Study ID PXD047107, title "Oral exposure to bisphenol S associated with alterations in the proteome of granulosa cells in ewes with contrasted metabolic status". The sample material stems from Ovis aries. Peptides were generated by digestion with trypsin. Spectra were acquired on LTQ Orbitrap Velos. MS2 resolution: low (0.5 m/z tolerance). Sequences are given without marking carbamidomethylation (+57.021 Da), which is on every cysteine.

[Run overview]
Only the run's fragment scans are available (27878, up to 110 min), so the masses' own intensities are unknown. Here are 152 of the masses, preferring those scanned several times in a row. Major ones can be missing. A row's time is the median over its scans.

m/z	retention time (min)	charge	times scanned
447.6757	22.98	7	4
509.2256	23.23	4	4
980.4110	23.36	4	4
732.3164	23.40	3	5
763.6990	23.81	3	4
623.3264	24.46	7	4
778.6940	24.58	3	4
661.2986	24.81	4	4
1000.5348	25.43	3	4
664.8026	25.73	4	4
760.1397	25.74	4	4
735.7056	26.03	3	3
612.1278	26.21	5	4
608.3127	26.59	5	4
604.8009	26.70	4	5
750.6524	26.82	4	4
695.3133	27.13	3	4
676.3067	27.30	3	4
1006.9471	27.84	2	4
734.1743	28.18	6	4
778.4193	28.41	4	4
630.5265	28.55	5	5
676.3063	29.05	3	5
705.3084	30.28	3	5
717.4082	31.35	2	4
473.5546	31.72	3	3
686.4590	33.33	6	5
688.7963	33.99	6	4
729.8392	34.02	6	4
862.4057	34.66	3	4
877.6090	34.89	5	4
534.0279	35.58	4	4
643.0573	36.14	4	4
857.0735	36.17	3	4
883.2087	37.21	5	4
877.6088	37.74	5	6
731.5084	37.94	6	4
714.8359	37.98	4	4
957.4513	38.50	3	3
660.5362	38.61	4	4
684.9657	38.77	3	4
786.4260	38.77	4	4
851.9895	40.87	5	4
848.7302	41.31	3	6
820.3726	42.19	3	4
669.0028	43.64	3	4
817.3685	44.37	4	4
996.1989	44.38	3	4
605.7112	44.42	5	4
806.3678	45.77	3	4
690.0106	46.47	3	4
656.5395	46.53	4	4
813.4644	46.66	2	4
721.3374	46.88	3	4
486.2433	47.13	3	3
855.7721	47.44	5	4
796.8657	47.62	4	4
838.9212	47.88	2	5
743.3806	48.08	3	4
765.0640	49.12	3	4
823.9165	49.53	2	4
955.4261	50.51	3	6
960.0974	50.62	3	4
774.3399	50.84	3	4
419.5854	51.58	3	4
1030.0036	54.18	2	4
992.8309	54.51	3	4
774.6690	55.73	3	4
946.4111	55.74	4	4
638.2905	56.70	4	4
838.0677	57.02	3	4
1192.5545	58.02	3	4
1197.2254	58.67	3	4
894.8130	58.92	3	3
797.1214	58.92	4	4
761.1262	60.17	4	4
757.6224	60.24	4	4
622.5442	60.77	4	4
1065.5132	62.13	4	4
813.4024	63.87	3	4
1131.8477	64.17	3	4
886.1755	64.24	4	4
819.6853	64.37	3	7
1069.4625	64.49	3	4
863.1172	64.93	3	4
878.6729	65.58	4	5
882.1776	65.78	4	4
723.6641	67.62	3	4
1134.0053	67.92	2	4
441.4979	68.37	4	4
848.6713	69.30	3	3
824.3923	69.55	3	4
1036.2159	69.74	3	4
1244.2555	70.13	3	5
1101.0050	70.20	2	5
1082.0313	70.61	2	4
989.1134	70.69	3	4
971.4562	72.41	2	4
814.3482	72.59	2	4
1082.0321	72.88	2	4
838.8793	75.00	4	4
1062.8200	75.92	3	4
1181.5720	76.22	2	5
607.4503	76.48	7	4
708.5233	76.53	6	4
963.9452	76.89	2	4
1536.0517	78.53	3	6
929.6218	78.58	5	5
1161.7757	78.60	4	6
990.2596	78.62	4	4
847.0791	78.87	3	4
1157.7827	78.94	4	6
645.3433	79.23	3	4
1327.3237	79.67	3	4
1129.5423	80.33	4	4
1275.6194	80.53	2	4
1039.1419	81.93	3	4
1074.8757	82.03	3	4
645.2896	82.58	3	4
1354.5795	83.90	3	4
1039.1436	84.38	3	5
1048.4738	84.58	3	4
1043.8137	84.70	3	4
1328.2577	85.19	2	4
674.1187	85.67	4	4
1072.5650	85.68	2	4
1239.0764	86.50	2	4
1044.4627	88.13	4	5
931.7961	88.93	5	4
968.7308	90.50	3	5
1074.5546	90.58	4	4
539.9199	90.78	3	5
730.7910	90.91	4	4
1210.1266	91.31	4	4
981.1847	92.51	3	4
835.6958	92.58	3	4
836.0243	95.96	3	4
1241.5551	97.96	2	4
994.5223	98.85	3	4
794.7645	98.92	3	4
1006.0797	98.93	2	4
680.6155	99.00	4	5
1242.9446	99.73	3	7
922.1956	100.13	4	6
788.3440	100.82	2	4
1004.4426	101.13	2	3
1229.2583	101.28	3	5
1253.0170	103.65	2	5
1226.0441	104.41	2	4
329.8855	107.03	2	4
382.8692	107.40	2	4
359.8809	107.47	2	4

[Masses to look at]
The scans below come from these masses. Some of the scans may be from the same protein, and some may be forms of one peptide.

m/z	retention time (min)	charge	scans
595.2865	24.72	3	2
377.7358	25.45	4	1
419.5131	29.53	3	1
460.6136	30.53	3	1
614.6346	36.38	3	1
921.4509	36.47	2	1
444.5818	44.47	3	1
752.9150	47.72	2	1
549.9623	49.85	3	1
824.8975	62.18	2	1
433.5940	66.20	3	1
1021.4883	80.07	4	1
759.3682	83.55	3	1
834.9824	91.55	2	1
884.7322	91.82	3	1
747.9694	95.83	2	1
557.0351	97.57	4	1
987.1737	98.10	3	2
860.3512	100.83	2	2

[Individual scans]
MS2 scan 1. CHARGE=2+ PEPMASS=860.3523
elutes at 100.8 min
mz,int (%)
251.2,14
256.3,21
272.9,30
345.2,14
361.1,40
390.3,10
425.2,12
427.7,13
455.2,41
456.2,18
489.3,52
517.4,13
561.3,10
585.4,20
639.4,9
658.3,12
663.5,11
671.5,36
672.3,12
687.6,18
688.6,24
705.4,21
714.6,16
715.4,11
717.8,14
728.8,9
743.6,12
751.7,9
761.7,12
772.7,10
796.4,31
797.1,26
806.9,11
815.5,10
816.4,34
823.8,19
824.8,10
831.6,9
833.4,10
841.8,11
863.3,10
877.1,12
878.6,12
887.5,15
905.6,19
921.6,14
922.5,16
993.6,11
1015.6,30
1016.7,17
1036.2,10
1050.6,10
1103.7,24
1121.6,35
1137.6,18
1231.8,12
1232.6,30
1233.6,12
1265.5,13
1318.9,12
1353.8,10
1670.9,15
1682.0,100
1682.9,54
Peaks accounted for: -
Assignment: none found

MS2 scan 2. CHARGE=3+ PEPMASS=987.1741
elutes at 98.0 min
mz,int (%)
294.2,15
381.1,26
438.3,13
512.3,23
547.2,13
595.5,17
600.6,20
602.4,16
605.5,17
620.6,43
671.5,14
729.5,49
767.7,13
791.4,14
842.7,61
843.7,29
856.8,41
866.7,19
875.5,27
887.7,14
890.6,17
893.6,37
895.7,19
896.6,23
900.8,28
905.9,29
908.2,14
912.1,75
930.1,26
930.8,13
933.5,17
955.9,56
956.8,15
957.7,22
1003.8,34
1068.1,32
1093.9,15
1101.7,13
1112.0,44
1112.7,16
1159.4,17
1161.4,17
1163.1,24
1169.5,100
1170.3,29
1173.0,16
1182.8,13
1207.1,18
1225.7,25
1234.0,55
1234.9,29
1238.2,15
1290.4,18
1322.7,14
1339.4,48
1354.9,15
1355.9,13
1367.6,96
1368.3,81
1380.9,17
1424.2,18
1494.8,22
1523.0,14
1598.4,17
Peaks accounted for:
y5 600.6
y6 +E 729.5
y7 +L 842.7
y8 +L 955.9
y9^2 +H 547.2
y11 +DF 1354.9
y14^2 +NQD 856.8
y15^2 +F 930.1
y16^2 +F 1003.8
y17^2 +E 1068.1
y18^2 +S 1112.0
y19^2 +D 1169.5
y20^2 +E 1234.0
y21^2 +L 1290.4
y23^2 +GP 1367.6
y23^3 912.1
y24^2 +I 1424.2
b10 1101.7
b6-H2O 605.5
a6 595.5
y15^3 or y10^2 620.6
y7 13C 843.7
y8 13C 956.8
y11 13C 1355.9
Assignment: IIGPLEDSEFFNQDDFHLLENIILK (very high, 99%)

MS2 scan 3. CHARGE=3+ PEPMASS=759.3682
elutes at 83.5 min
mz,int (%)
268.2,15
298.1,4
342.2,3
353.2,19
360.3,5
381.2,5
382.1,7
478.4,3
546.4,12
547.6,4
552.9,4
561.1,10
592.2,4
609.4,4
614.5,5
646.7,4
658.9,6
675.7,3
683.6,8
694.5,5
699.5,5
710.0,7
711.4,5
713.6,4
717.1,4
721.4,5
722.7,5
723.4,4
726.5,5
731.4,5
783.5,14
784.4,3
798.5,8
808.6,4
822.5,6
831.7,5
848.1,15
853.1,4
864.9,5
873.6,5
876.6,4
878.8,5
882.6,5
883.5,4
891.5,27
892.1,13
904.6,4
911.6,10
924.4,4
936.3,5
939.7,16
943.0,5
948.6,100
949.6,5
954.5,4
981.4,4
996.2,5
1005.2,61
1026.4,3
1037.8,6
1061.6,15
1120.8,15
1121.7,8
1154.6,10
Peaks accounted for:
y3 +GQR 360.3
y4 +W 546.4
y6 +DH 798.5
y7 +L 911.6
y9 +GW 1154.6
y11^2 +YT 710.0
y12^2 +F 783.5
y13^2 +E 848.1
y14^2 +S 891.5
y15^2 +N 948.6
y16^2 +I 1005.2
y17^2 +L 1061.6
b3 +GPL 268.2
b7 711.4
y15-H2O^2 939.7
b5-NH3 478.4
b7-NH3 694.5
y4 13C 547.6
Assignment: GPLINSEFYTGWLDHWGQR (very high, 99%)

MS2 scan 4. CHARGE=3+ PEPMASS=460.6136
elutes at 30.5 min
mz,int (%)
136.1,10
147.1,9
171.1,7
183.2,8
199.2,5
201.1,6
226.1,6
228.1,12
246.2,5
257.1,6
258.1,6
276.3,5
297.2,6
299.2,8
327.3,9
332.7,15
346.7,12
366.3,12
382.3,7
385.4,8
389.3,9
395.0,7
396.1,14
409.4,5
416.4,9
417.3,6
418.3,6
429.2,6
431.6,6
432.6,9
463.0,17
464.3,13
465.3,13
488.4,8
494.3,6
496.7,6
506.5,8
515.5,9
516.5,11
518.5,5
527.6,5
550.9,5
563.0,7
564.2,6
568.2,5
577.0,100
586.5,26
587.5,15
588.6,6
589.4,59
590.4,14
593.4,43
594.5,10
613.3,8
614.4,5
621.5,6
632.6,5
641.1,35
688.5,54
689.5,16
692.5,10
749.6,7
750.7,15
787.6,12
Peaks accounted for:
y1 +K 147.1
y2 +E 276.3
y3 +L 389.3
y4 +V 488.4
y5 +T 589.4
y6 +V 688.5
y7 +V 787.6
y8^2 +H 463.0
y10^2 +VE 577.0
y11^2 +K 641.1
b2 +VK 228.1
b3 +V 327.3
b5 +EH 593.4
b5^2 297.2
b6 +V 692.5
b6^2 346.7
y7-H2O^2 or y10^3 385.4
y5 13C 590.4
b5 13C 594.5
y6 13C 689.5
Assignment: VKVEHVVTVLEK (very high, 99%)

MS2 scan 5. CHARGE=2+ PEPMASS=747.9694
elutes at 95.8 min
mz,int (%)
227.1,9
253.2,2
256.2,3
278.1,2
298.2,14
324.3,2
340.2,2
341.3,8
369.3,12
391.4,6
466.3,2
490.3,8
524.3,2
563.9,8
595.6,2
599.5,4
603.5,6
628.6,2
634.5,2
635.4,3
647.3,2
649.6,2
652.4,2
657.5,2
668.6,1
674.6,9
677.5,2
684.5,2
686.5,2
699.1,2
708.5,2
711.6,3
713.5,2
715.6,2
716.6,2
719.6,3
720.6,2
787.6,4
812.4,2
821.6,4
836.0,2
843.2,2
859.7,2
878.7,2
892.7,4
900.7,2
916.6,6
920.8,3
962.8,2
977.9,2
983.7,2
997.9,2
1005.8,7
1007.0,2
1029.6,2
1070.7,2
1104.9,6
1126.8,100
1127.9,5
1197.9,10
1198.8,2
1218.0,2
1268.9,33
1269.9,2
Peaks accounted for:
y2 +MK 278.1
y3 +I 391.4
y4 +V 490.3
y5 +L 603.5
y6 +A 674.6
y7 +L 787.6
y8 +E 916.6
y9 +I 1029.6
y10 +P 1126.8
y10^2 563.9
y11 +A 1197.9
y11^2 599.5
y12 +A 1268.9
b2 +IL 227.1
b3 +A 298.2
b4 +A 369.3
b8 821.6
b9 +A 892.7
b10 +L 1005.8
b11 +V 1104.9
a4 341.3
b10 13C 1007.0
y10 13C 1127.9
y11 13C 1198.8
y12 13C 1269.9
Assignment: ILAAPIELALVIMK (very high, 99%)

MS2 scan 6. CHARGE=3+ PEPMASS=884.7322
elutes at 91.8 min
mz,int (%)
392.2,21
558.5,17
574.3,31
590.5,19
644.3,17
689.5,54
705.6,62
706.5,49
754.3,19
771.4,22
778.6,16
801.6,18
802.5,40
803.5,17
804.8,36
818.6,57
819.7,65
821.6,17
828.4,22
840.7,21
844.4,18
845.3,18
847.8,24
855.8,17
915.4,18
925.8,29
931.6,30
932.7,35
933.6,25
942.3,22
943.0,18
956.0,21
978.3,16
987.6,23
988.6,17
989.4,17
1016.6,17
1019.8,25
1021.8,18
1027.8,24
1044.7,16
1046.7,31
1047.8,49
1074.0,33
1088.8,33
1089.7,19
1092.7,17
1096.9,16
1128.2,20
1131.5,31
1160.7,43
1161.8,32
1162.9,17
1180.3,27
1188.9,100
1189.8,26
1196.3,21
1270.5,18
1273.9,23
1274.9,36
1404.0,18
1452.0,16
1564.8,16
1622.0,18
Peaks accounted for:
y5 574.3
y6 +D 689.5
y7 +L 802.5
y9 +NA 987.6
y10 +T 1088.8
y15^2 804.8
y20^2 1131.5
y21^2 +D 1188.9
y22^2 +Y 1270.5
b3 +IYD 392.2
b8 1044.7
b13 1564.8
b19^2 1096.9
y7 13C 803.5
y9 13C 988.6
y10 13C 1089.7
Assignment: IYDDDFFQNLDGVTNALDNVDAR and a sodium ion in place of a proton (+21.982 Da), position not fixed by the fragments (low, 40%); or another sequence or form (low, 60%)

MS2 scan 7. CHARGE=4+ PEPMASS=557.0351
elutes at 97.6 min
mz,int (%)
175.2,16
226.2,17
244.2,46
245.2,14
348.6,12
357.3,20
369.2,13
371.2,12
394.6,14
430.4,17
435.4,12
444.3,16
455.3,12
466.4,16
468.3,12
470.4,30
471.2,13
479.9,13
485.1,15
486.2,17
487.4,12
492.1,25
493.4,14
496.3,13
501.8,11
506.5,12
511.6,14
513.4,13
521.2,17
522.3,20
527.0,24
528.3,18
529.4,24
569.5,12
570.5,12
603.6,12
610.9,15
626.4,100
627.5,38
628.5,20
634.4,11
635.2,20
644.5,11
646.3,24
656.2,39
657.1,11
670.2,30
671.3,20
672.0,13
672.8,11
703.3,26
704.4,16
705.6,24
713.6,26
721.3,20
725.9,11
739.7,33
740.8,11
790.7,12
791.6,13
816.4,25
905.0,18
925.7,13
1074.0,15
Peaks accounted for:
y2 +PK 244.2
y3 +L 357.3
y4 +L 470.4
y5 +V 569.5
y6 +G 626.4
y7 +L 739.7
y8 +W 925.7
y11^2 +VDK 634.4
y12^2 +A 670.2
y13^2 +A 705.6
y17^3 646.3
b2 +SS 175.2
b6 703.3
b7 +L 816.4
b10^2 +AAV 529.4
b4-H2O 369.2
y6 13C 627.5
y7 13C 740.8
Assignment: SSDPDYLAAVDKWLGVLLPK with a calcium ion in place of two protons (+37.947 Da); the site is not settled (high, 90%)

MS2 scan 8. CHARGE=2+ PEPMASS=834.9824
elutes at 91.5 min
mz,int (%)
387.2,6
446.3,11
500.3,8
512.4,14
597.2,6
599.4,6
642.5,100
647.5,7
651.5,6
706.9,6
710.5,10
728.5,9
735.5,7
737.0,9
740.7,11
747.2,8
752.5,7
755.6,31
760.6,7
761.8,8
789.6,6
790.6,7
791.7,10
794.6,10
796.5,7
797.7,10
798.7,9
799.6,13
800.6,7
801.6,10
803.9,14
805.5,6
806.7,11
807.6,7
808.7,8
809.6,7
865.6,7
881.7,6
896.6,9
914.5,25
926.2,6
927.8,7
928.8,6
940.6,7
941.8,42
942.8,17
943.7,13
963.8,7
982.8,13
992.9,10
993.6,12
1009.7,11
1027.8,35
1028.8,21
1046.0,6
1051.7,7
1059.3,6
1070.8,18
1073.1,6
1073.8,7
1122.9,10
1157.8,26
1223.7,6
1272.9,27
Peaks accounted for:
y4 446.3
y6 +PV 642.5
y7 +I 755.6
y8 +W 941.8
y9 +E 1070.8
y10 +S 1157.8
y11 +D 1272.9
b5 512.4
b6 +S 599.4
b7 +E 728.5
b8 +W 914.5
b9 +I 1027.8
b11 +PV 1223.7
b7-H2O 710.5
b8-H2O 896.6
b9-H2O 1009.7
y8 13C 942.8
b9 13C 1028.8
Assignment: IGLLDSEWIPVSLVK (very high, 99%)

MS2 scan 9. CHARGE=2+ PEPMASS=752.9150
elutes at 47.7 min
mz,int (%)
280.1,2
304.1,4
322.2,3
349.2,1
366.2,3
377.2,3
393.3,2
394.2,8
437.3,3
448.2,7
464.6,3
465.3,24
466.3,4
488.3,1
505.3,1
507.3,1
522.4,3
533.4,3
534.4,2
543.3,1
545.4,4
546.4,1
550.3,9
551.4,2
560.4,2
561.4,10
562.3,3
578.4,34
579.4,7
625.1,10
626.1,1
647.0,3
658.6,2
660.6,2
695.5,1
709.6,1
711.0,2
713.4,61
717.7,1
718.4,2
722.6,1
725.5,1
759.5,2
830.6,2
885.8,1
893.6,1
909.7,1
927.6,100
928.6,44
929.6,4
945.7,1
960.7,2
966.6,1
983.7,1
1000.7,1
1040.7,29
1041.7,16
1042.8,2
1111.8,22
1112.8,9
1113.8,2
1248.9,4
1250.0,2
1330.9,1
Peaks accounted for:
y2 +ER 304.1
y4 +AL 488.3
y5 +G 545.4
y9 927.6
y9^2 464.6
y10 +L 1040.7
y11 +A 1111.8
y12 +H 1248.9
y12^2 625.1
y13^2 +A 660.6
b4 394.2
b5 +A 465.3
b6 +L 578.4
b10 960.7
b4-NH3 377.2
b5-NH3 448.2
b6-H2O 560.4
b6-NH3 561.4
a4 366.2
a5 437.3
a6 550.3
a8 718.4
b5 13C 466.3
y5 13C 546.4
b6-NH3 13C 562.3
b6 13C 579.4
y9 13C 928.6
y10 13C 1041.7
y11 13C 1112.8
y12 13C 1250.0
Assignment: NAAHALPATLGALER (very high, 99%)

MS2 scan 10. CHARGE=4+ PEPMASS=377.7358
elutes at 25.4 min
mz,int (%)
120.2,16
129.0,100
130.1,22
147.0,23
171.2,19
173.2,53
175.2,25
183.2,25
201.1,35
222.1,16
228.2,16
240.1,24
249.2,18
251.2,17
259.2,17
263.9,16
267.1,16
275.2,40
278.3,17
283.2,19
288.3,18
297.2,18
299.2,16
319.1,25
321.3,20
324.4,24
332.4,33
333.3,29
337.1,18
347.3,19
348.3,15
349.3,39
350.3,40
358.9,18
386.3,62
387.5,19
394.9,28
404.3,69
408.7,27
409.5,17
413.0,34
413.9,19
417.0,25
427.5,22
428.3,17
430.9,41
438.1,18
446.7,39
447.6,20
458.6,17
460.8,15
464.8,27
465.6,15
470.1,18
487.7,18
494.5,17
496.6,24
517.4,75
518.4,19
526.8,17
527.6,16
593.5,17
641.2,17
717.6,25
Relative to scan 4, this peptide measures about 128.10 Da heavier. Recurring here: that scan's b2, b5 and y1. Moved by the same mass, divided by the ion's charge: scan 4's y2 to 404.3 (y3 here), y3 to 517.4 (y4 here), y5 to 717.6 (y6 here), y8^2 to 526.8 (y9^2 here), y10^2 to 641.2 (y11^2 here).
Peaks accounted for:
y1 +K 147.0
y2 +K 275.2
y3 +E 404.3
y4 +L 517.4
y6 +TV 717.6
y8^2 +VV 458.6
y9^2 +H 526.8
y11^2 +VE 641.2
b2 +VK 228.2
b5 +VEH 593.5
b8^2 +VVT 446.7
b9^2 +V 496.6
y1-H2O 129.0
a3 299.2
y4 13C 518.4
Assignment: VKVEHVVTVLEKK (very high, 99%)

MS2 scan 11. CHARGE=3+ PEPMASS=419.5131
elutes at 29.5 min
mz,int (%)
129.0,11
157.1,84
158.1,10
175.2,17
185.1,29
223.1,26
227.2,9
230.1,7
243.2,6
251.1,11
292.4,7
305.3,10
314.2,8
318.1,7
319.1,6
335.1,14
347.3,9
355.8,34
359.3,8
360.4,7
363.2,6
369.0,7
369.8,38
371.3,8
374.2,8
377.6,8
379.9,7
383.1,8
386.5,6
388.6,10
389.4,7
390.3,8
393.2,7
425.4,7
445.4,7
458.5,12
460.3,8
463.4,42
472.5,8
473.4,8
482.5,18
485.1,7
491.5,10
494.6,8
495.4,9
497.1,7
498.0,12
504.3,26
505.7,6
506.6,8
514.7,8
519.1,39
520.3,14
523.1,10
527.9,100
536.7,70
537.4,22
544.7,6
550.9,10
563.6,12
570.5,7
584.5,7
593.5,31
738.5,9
Peaks accounted for:
y1 +R 175.2
y2 +C 335.1
y4 +IA 519.1
y6^2 +QE 388.6
y7^2 +E[Cation:Ca] 472.5
y8^2 +E 536.7
y9^2 +L 593.5
b2 +AL 185.1
b3 +E 314.2
b5^2 +E[Cation:Ca]Q 305.3
b6^2 +E 369.8
y2-NH3 318.1
a2 or y1-H2O 157.1
y4 13C 520.3
Assignment: ALEEQEIACR with a calcium ion in place of two protons (+37.947 Da); the site is not settled (high, 90%)

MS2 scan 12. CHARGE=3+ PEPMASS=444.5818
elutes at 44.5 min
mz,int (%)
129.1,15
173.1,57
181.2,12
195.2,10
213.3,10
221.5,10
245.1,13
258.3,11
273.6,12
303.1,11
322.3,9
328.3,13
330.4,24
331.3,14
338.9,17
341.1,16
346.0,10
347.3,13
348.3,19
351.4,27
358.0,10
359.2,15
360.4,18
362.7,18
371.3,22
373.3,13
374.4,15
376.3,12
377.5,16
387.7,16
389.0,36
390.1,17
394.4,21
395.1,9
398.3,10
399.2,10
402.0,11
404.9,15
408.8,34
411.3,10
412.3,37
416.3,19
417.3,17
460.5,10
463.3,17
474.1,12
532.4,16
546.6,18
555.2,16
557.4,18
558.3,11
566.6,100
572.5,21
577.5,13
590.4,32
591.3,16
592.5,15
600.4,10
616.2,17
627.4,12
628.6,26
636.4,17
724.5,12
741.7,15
Peaks accounted for: -
Assignment: not identified

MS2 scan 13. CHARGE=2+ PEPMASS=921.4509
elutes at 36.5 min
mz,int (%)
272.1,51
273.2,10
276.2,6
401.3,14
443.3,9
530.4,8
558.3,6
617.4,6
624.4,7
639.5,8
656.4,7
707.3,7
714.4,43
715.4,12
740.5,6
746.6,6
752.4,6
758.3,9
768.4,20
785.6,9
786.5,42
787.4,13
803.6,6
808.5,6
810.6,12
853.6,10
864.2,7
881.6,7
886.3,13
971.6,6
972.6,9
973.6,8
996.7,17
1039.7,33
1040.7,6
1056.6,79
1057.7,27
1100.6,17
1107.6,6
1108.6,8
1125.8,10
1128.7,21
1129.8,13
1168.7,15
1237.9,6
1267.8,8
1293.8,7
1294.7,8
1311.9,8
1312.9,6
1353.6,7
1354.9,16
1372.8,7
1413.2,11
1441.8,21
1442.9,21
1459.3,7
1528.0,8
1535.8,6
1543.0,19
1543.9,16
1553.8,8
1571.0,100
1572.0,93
Peaks accounted for:
y2 +PR 272.1
y3 +E 401.3
y4 +E 530.4
y5 +S 617.4
y6 +P 714.4
y8 +WR 1056.6
b5 558.3
b7 +VE 786.5
b8 +W 972.6
b9 +R 1128.7
b12 +PSE 1441.8
b13 +E 1571.0
y7-NH3 853.6
y8-NH3 1039.7
y9-NH3 1168.7
y10-NH3 1267.8
b6-H2O 639.5
b7-H2O 768.4
b11-H2O 1294.7
b13-NH3 1553.8
a4 443.3
a9 1100.6
y6 13C 715.4
b7 13C 787.4
y8-NH3 13C 1040.7
y8 13C 1057.7
b9 13C 1129.8
b12 13C 1442.9
b13 13C 1572.0
Assignment: GLYHSVEWRPSEEPR (very high, 99%)

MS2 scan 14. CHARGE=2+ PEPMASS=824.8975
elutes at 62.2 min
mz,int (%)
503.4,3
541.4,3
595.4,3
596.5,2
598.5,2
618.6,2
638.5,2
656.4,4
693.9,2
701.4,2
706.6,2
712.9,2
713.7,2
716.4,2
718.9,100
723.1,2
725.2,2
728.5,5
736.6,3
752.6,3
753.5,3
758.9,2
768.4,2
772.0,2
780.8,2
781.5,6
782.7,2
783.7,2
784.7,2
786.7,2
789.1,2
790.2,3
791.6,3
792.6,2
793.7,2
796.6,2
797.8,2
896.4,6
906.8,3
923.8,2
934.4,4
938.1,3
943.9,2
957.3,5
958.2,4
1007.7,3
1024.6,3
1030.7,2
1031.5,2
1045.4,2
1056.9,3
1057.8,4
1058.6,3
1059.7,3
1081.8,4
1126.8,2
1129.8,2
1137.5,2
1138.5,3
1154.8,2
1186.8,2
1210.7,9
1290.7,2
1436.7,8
Peaks accounted for:
y4 503.4
y6 +YD 781.5
y7 +D 896.4
y8 +Q 1024.6
y9 +W 1210.7
y11 +PE 1436.7
y11^2 718.9
b6 753.5
y6 13C 782.7
Assignment: IVPEWQDYDQEVK (very high, 99%)

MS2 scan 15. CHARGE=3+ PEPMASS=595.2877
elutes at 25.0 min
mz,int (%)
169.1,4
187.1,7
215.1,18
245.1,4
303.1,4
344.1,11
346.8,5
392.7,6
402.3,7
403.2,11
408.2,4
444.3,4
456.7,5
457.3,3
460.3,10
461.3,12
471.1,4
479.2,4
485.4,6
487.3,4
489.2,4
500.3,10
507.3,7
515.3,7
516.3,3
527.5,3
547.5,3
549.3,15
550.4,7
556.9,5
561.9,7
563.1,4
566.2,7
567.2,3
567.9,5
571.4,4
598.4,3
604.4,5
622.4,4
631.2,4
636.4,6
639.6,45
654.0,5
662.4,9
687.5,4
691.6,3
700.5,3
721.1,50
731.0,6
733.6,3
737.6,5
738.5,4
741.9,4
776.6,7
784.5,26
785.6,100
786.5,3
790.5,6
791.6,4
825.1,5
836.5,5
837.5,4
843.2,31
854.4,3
Peaks accounted for:
y3 +QQK 403.2
y4 +G 460.3
y6 +VQ 687.5
y7 +P 784.5
y9^2 +SK 500.3
y11^2 +DY 639.6
y12^2 +Y 721.1
y13^2 +E 785.6
y14^2 +D 843.2
b2 +VD 215.1
b3 +E 344.1
b4 +Y 507.3
b5 +D 622.4
b9^2 549.3
a2 187.1
Assignment: VDEYDYSKPVQGQQK (very high, 99%)

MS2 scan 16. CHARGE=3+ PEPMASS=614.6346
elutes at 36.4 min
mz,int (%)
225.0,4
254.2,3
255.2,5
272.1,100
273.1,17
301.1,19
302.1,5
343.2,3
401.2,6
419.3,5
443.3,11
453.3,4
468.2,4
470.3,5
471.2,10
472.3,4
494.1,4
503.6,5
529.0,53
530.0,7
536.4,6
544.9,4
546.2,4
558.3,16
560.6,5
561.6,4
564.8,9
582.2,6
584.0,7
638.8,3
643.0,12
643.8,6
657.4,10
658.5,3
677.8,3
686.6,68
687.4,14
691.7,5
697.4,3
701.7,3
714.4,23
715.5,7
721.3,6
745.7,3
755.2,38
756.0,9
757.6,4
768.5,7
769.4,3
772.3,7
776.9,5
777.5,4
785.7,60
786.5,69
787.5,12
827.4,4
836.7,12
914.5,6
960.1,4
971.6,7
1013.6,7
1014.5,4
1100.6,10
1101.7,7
Same neutral mass as scan 13, in a different charge state and at about the same time. Recurring here: that scan's b5, y2, y3 and y6.
Peaks accounted for:
y2 +PR 272.1
y3 +E 401.2
y6 +PSE 714.4
y8^2 +WR 529.0
y10^2 +VE 643.0
y11^2 +S 686.6
y12^2 +H 755.2
y13^2 +Y 836.7
b4 471.2
b5 +S 558.3
b6 +V 657.4
b9^2 +EWR 564.8
b13^2 785.7
y2-NH3 255.2
b4-H2O 453.3
a4 443.3
b4 13C 472.3
b6 13C 658.5
y6 13C 715.5
Assignment: GLYHSVEWRPSEEPR (very high, 99%)

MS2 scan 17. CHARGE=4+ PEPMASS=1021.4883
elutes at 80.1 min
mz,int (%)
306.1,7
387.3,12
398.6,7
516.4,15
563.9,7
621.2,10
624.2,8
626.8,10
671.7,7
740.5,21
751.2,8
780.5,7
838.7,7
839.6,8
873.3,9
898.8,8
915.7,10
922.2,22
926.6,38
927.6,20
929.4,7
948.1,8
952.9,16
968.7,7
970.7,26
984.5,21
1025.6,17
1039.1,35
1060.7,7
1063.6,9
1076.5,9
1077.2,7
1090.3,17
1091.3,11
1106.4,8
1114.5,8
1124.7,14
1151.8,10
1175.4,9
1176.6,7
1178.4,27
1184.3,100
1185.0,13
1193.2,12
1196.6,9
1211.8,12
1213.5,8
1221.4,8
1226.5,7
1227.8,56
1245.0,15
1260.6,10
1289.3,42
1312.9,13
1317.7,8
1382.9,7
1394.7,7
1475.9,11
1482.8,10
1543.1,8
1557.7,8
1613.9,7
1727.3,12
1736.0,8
Peaks accounted for:
y6 740.5
y7 +W 926.6
y8 +V 1025.6
y9 +V 1124.7
y10 +S 1211.8
y19^2 1090.3
y26^2 1475.9
y26^3 984.5
y28^3 +IY 1076.5
y30^3 +LL 1151.8
y31^3 +P 1184.3
y34^3 +SVE 1289.3
b9 970.7
b19^2 1039.1
b22^2 +YVS 1213.5
b4-H2O 387.3
b5-H2O 516.4
b8-H2O 839.6
y11 or b24-H2O^2 1312.9
y7 13C 927.6
Assignment: AFSVEPLLIYPTHYTGDDGYVSDTETSVVWNNEHVK (very high, 99%)

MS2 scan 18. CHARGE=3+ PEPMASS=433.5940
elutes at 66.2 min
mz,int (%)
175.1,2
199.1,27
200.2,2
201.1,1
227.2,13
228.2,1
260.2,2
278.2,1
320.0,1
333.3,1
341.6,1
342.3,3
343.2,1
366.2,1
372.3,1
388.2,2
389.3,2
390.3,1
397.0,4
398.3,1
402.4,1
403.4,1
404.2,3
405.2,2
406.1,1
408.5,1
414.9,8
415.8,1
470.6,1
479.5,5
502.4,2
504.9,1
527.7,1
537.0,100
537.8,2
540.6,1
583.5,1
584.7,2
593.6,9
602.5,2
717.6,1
Peaks accounted for:
y1 +R 175.1
y8^2 479.5
y9^2 +N[Deamidated] 537.0
y10^2 +L 593.6
b2 +LL 227.2
b3 +N[Deamidated] 342.3
a2 199.1
Assignment: LLN[Deamidated]KLADLIER (high, 95%)

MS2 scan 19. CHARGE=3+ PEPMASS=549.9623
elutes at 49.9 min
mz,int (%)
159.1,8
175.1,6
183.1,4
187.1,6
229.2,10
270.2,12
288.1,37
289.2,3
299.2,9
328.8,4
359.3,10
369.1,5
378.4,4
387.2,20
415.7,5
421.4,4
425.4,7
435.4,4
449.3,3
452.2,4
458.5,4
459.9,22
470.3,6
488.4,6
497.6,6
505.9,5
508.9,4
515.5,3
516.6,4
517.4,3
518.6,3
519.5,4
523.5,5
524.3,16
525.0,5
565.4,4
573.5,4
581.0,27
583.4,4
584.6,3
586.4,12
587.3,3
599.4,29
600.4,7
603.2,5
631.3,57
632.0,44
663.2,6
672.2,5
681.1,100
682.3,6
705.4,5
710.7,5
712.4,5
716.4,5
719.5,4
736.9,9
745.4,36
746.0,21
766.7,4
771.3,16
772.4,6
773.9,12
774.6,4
Peaks accounted for:
y1 +R 175.1
y5 599.4
y7^2 +YR 459.9
y8^2 +E 524.3
y9^2 +L 581.0
y10^2 +T 631.3
y11^2 +V 681.1
y12^2 +E 745.4
y13^2 +G 773.9
b2 +TG 159.1
b3 +E 288.1
b4 +V 387.2
b5 +T 488.4
b3-H2O 270.2
b5-H2O 470.3
b6-H2O 583.4
b7-H2O 712.4
a4 359.3
y5 13C 600.4
Assignment: TGEVTLEYRPVIDR (very high, 99%)

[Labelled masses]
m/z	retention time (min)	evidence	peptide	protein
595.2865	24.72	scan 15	VDEYDYSKPVQGQQK	SDHA
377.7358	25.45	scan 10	VKVEHVVTVLEKK	UDP-glucose ceramide glucosyltransferase-like 1 (A0A836AN82)
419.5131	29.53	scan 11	ALEEQEIACR with a calcium ion in place of two protons (+37.947 Da) (unlocalised)	procollagen galactosyltransferase (A0A836D155)
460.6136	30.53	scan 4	VKVEHVVTVLEK	UDP-glucose ceramide glucosyltransferase-like 1 (A0A836AN82)
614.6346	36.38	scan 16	GLYHSVEWRPSEEPR	procollagen galactosyltransferase (A0A836D155)
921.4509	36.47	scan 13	GLYHSVEWRPSEEPR	procollagen galactosyltransferase (A0A836D155)
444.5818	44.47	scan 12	unassigned	-
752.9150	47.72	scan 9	NAAHALPATLGALER	procollagen galactosyltransferase (A0A836D155)
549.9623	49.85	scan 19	TGEVTLEYRPVIDR	SDHA
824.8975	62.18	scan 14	IVPEWQDYDQEVK	UDP-glucose ceramide glucosyltransferase-like 1 (A0A836AN82)
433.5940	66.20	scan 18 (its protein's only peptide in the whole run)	LLN[Deamidated]KLADLIER	ALDH1A1 (rests on one peptide)
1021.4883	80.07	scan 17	AFSVEPLLIYPTHYTGDDGYVSDTETSVVWNNEHVK	procollagen galactosyltransferase (A0A836D155)
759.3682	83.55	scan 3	GPLINSEFYTGWLDHWGQR	GLB1
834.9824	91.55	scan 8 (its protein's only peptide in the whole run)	IGLLDSEWIPVSLVK	Amphoterin-induced protein 2 (A0A836AL07) (rests on one peptide)
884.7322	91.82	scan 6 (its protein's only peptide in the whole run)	IYDDDFFQNLDGVTNALDNVDAR and a sodium ion in place of a proton (+21.982 Da), position not fixed by the fragments (only a guess)	UBA1, if the peptide is right (rests on one peptide)
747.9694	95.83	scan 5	ILAAPIELALVIMK	UDP-glucose ceramide glucosyltransferase-like 1 (A0A836AN82)
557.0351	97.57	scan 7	SSDPDYLAAVDKWLGVLLPK, carrying a calcium ion in place of two protons (+37.947 Da) at an undetermined site	GLB1
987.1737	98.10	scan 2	IIGPLEDSEFFNQDDFHLLENIILK	UDP-glucose ceramide glucosyltransferase-like 1 (A0A836AN82)
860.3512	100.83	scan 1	unassigned	-

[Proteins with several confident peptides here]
- Scans 2, 4, 5, 10 and 14: 5 peptides of UDP-glucose ceramide glucosyltransferase-like 1 (JEQ12_009402, A0A836AN82). These scans cover residues 333-346, 583-595, 898-922 and 1509-1521 of its 1623 residues.
- Scans 3 and 7: 2 peptides of Uncharacterized protein (GLB1, A0AC11CM86). These scans cover residues 531-550 and 644-662 of its 1029 residues.
- Scans 9, 11, 13, 16 and 17: 4 peptides of procollagen galactosyltransferase (JEQ12_016089, A0A836D155). These scans cover residues 63-77, 111-125, 362-371 and 549-584 of its 623 residues.
- Scans 15 and 19: 2 peptides of Succinate dehydrogenase complex flavoprotein subunit A (SDHA, A0AC11EMC2). These scans cover residues 602-616 and 635-648 of its 665 residues.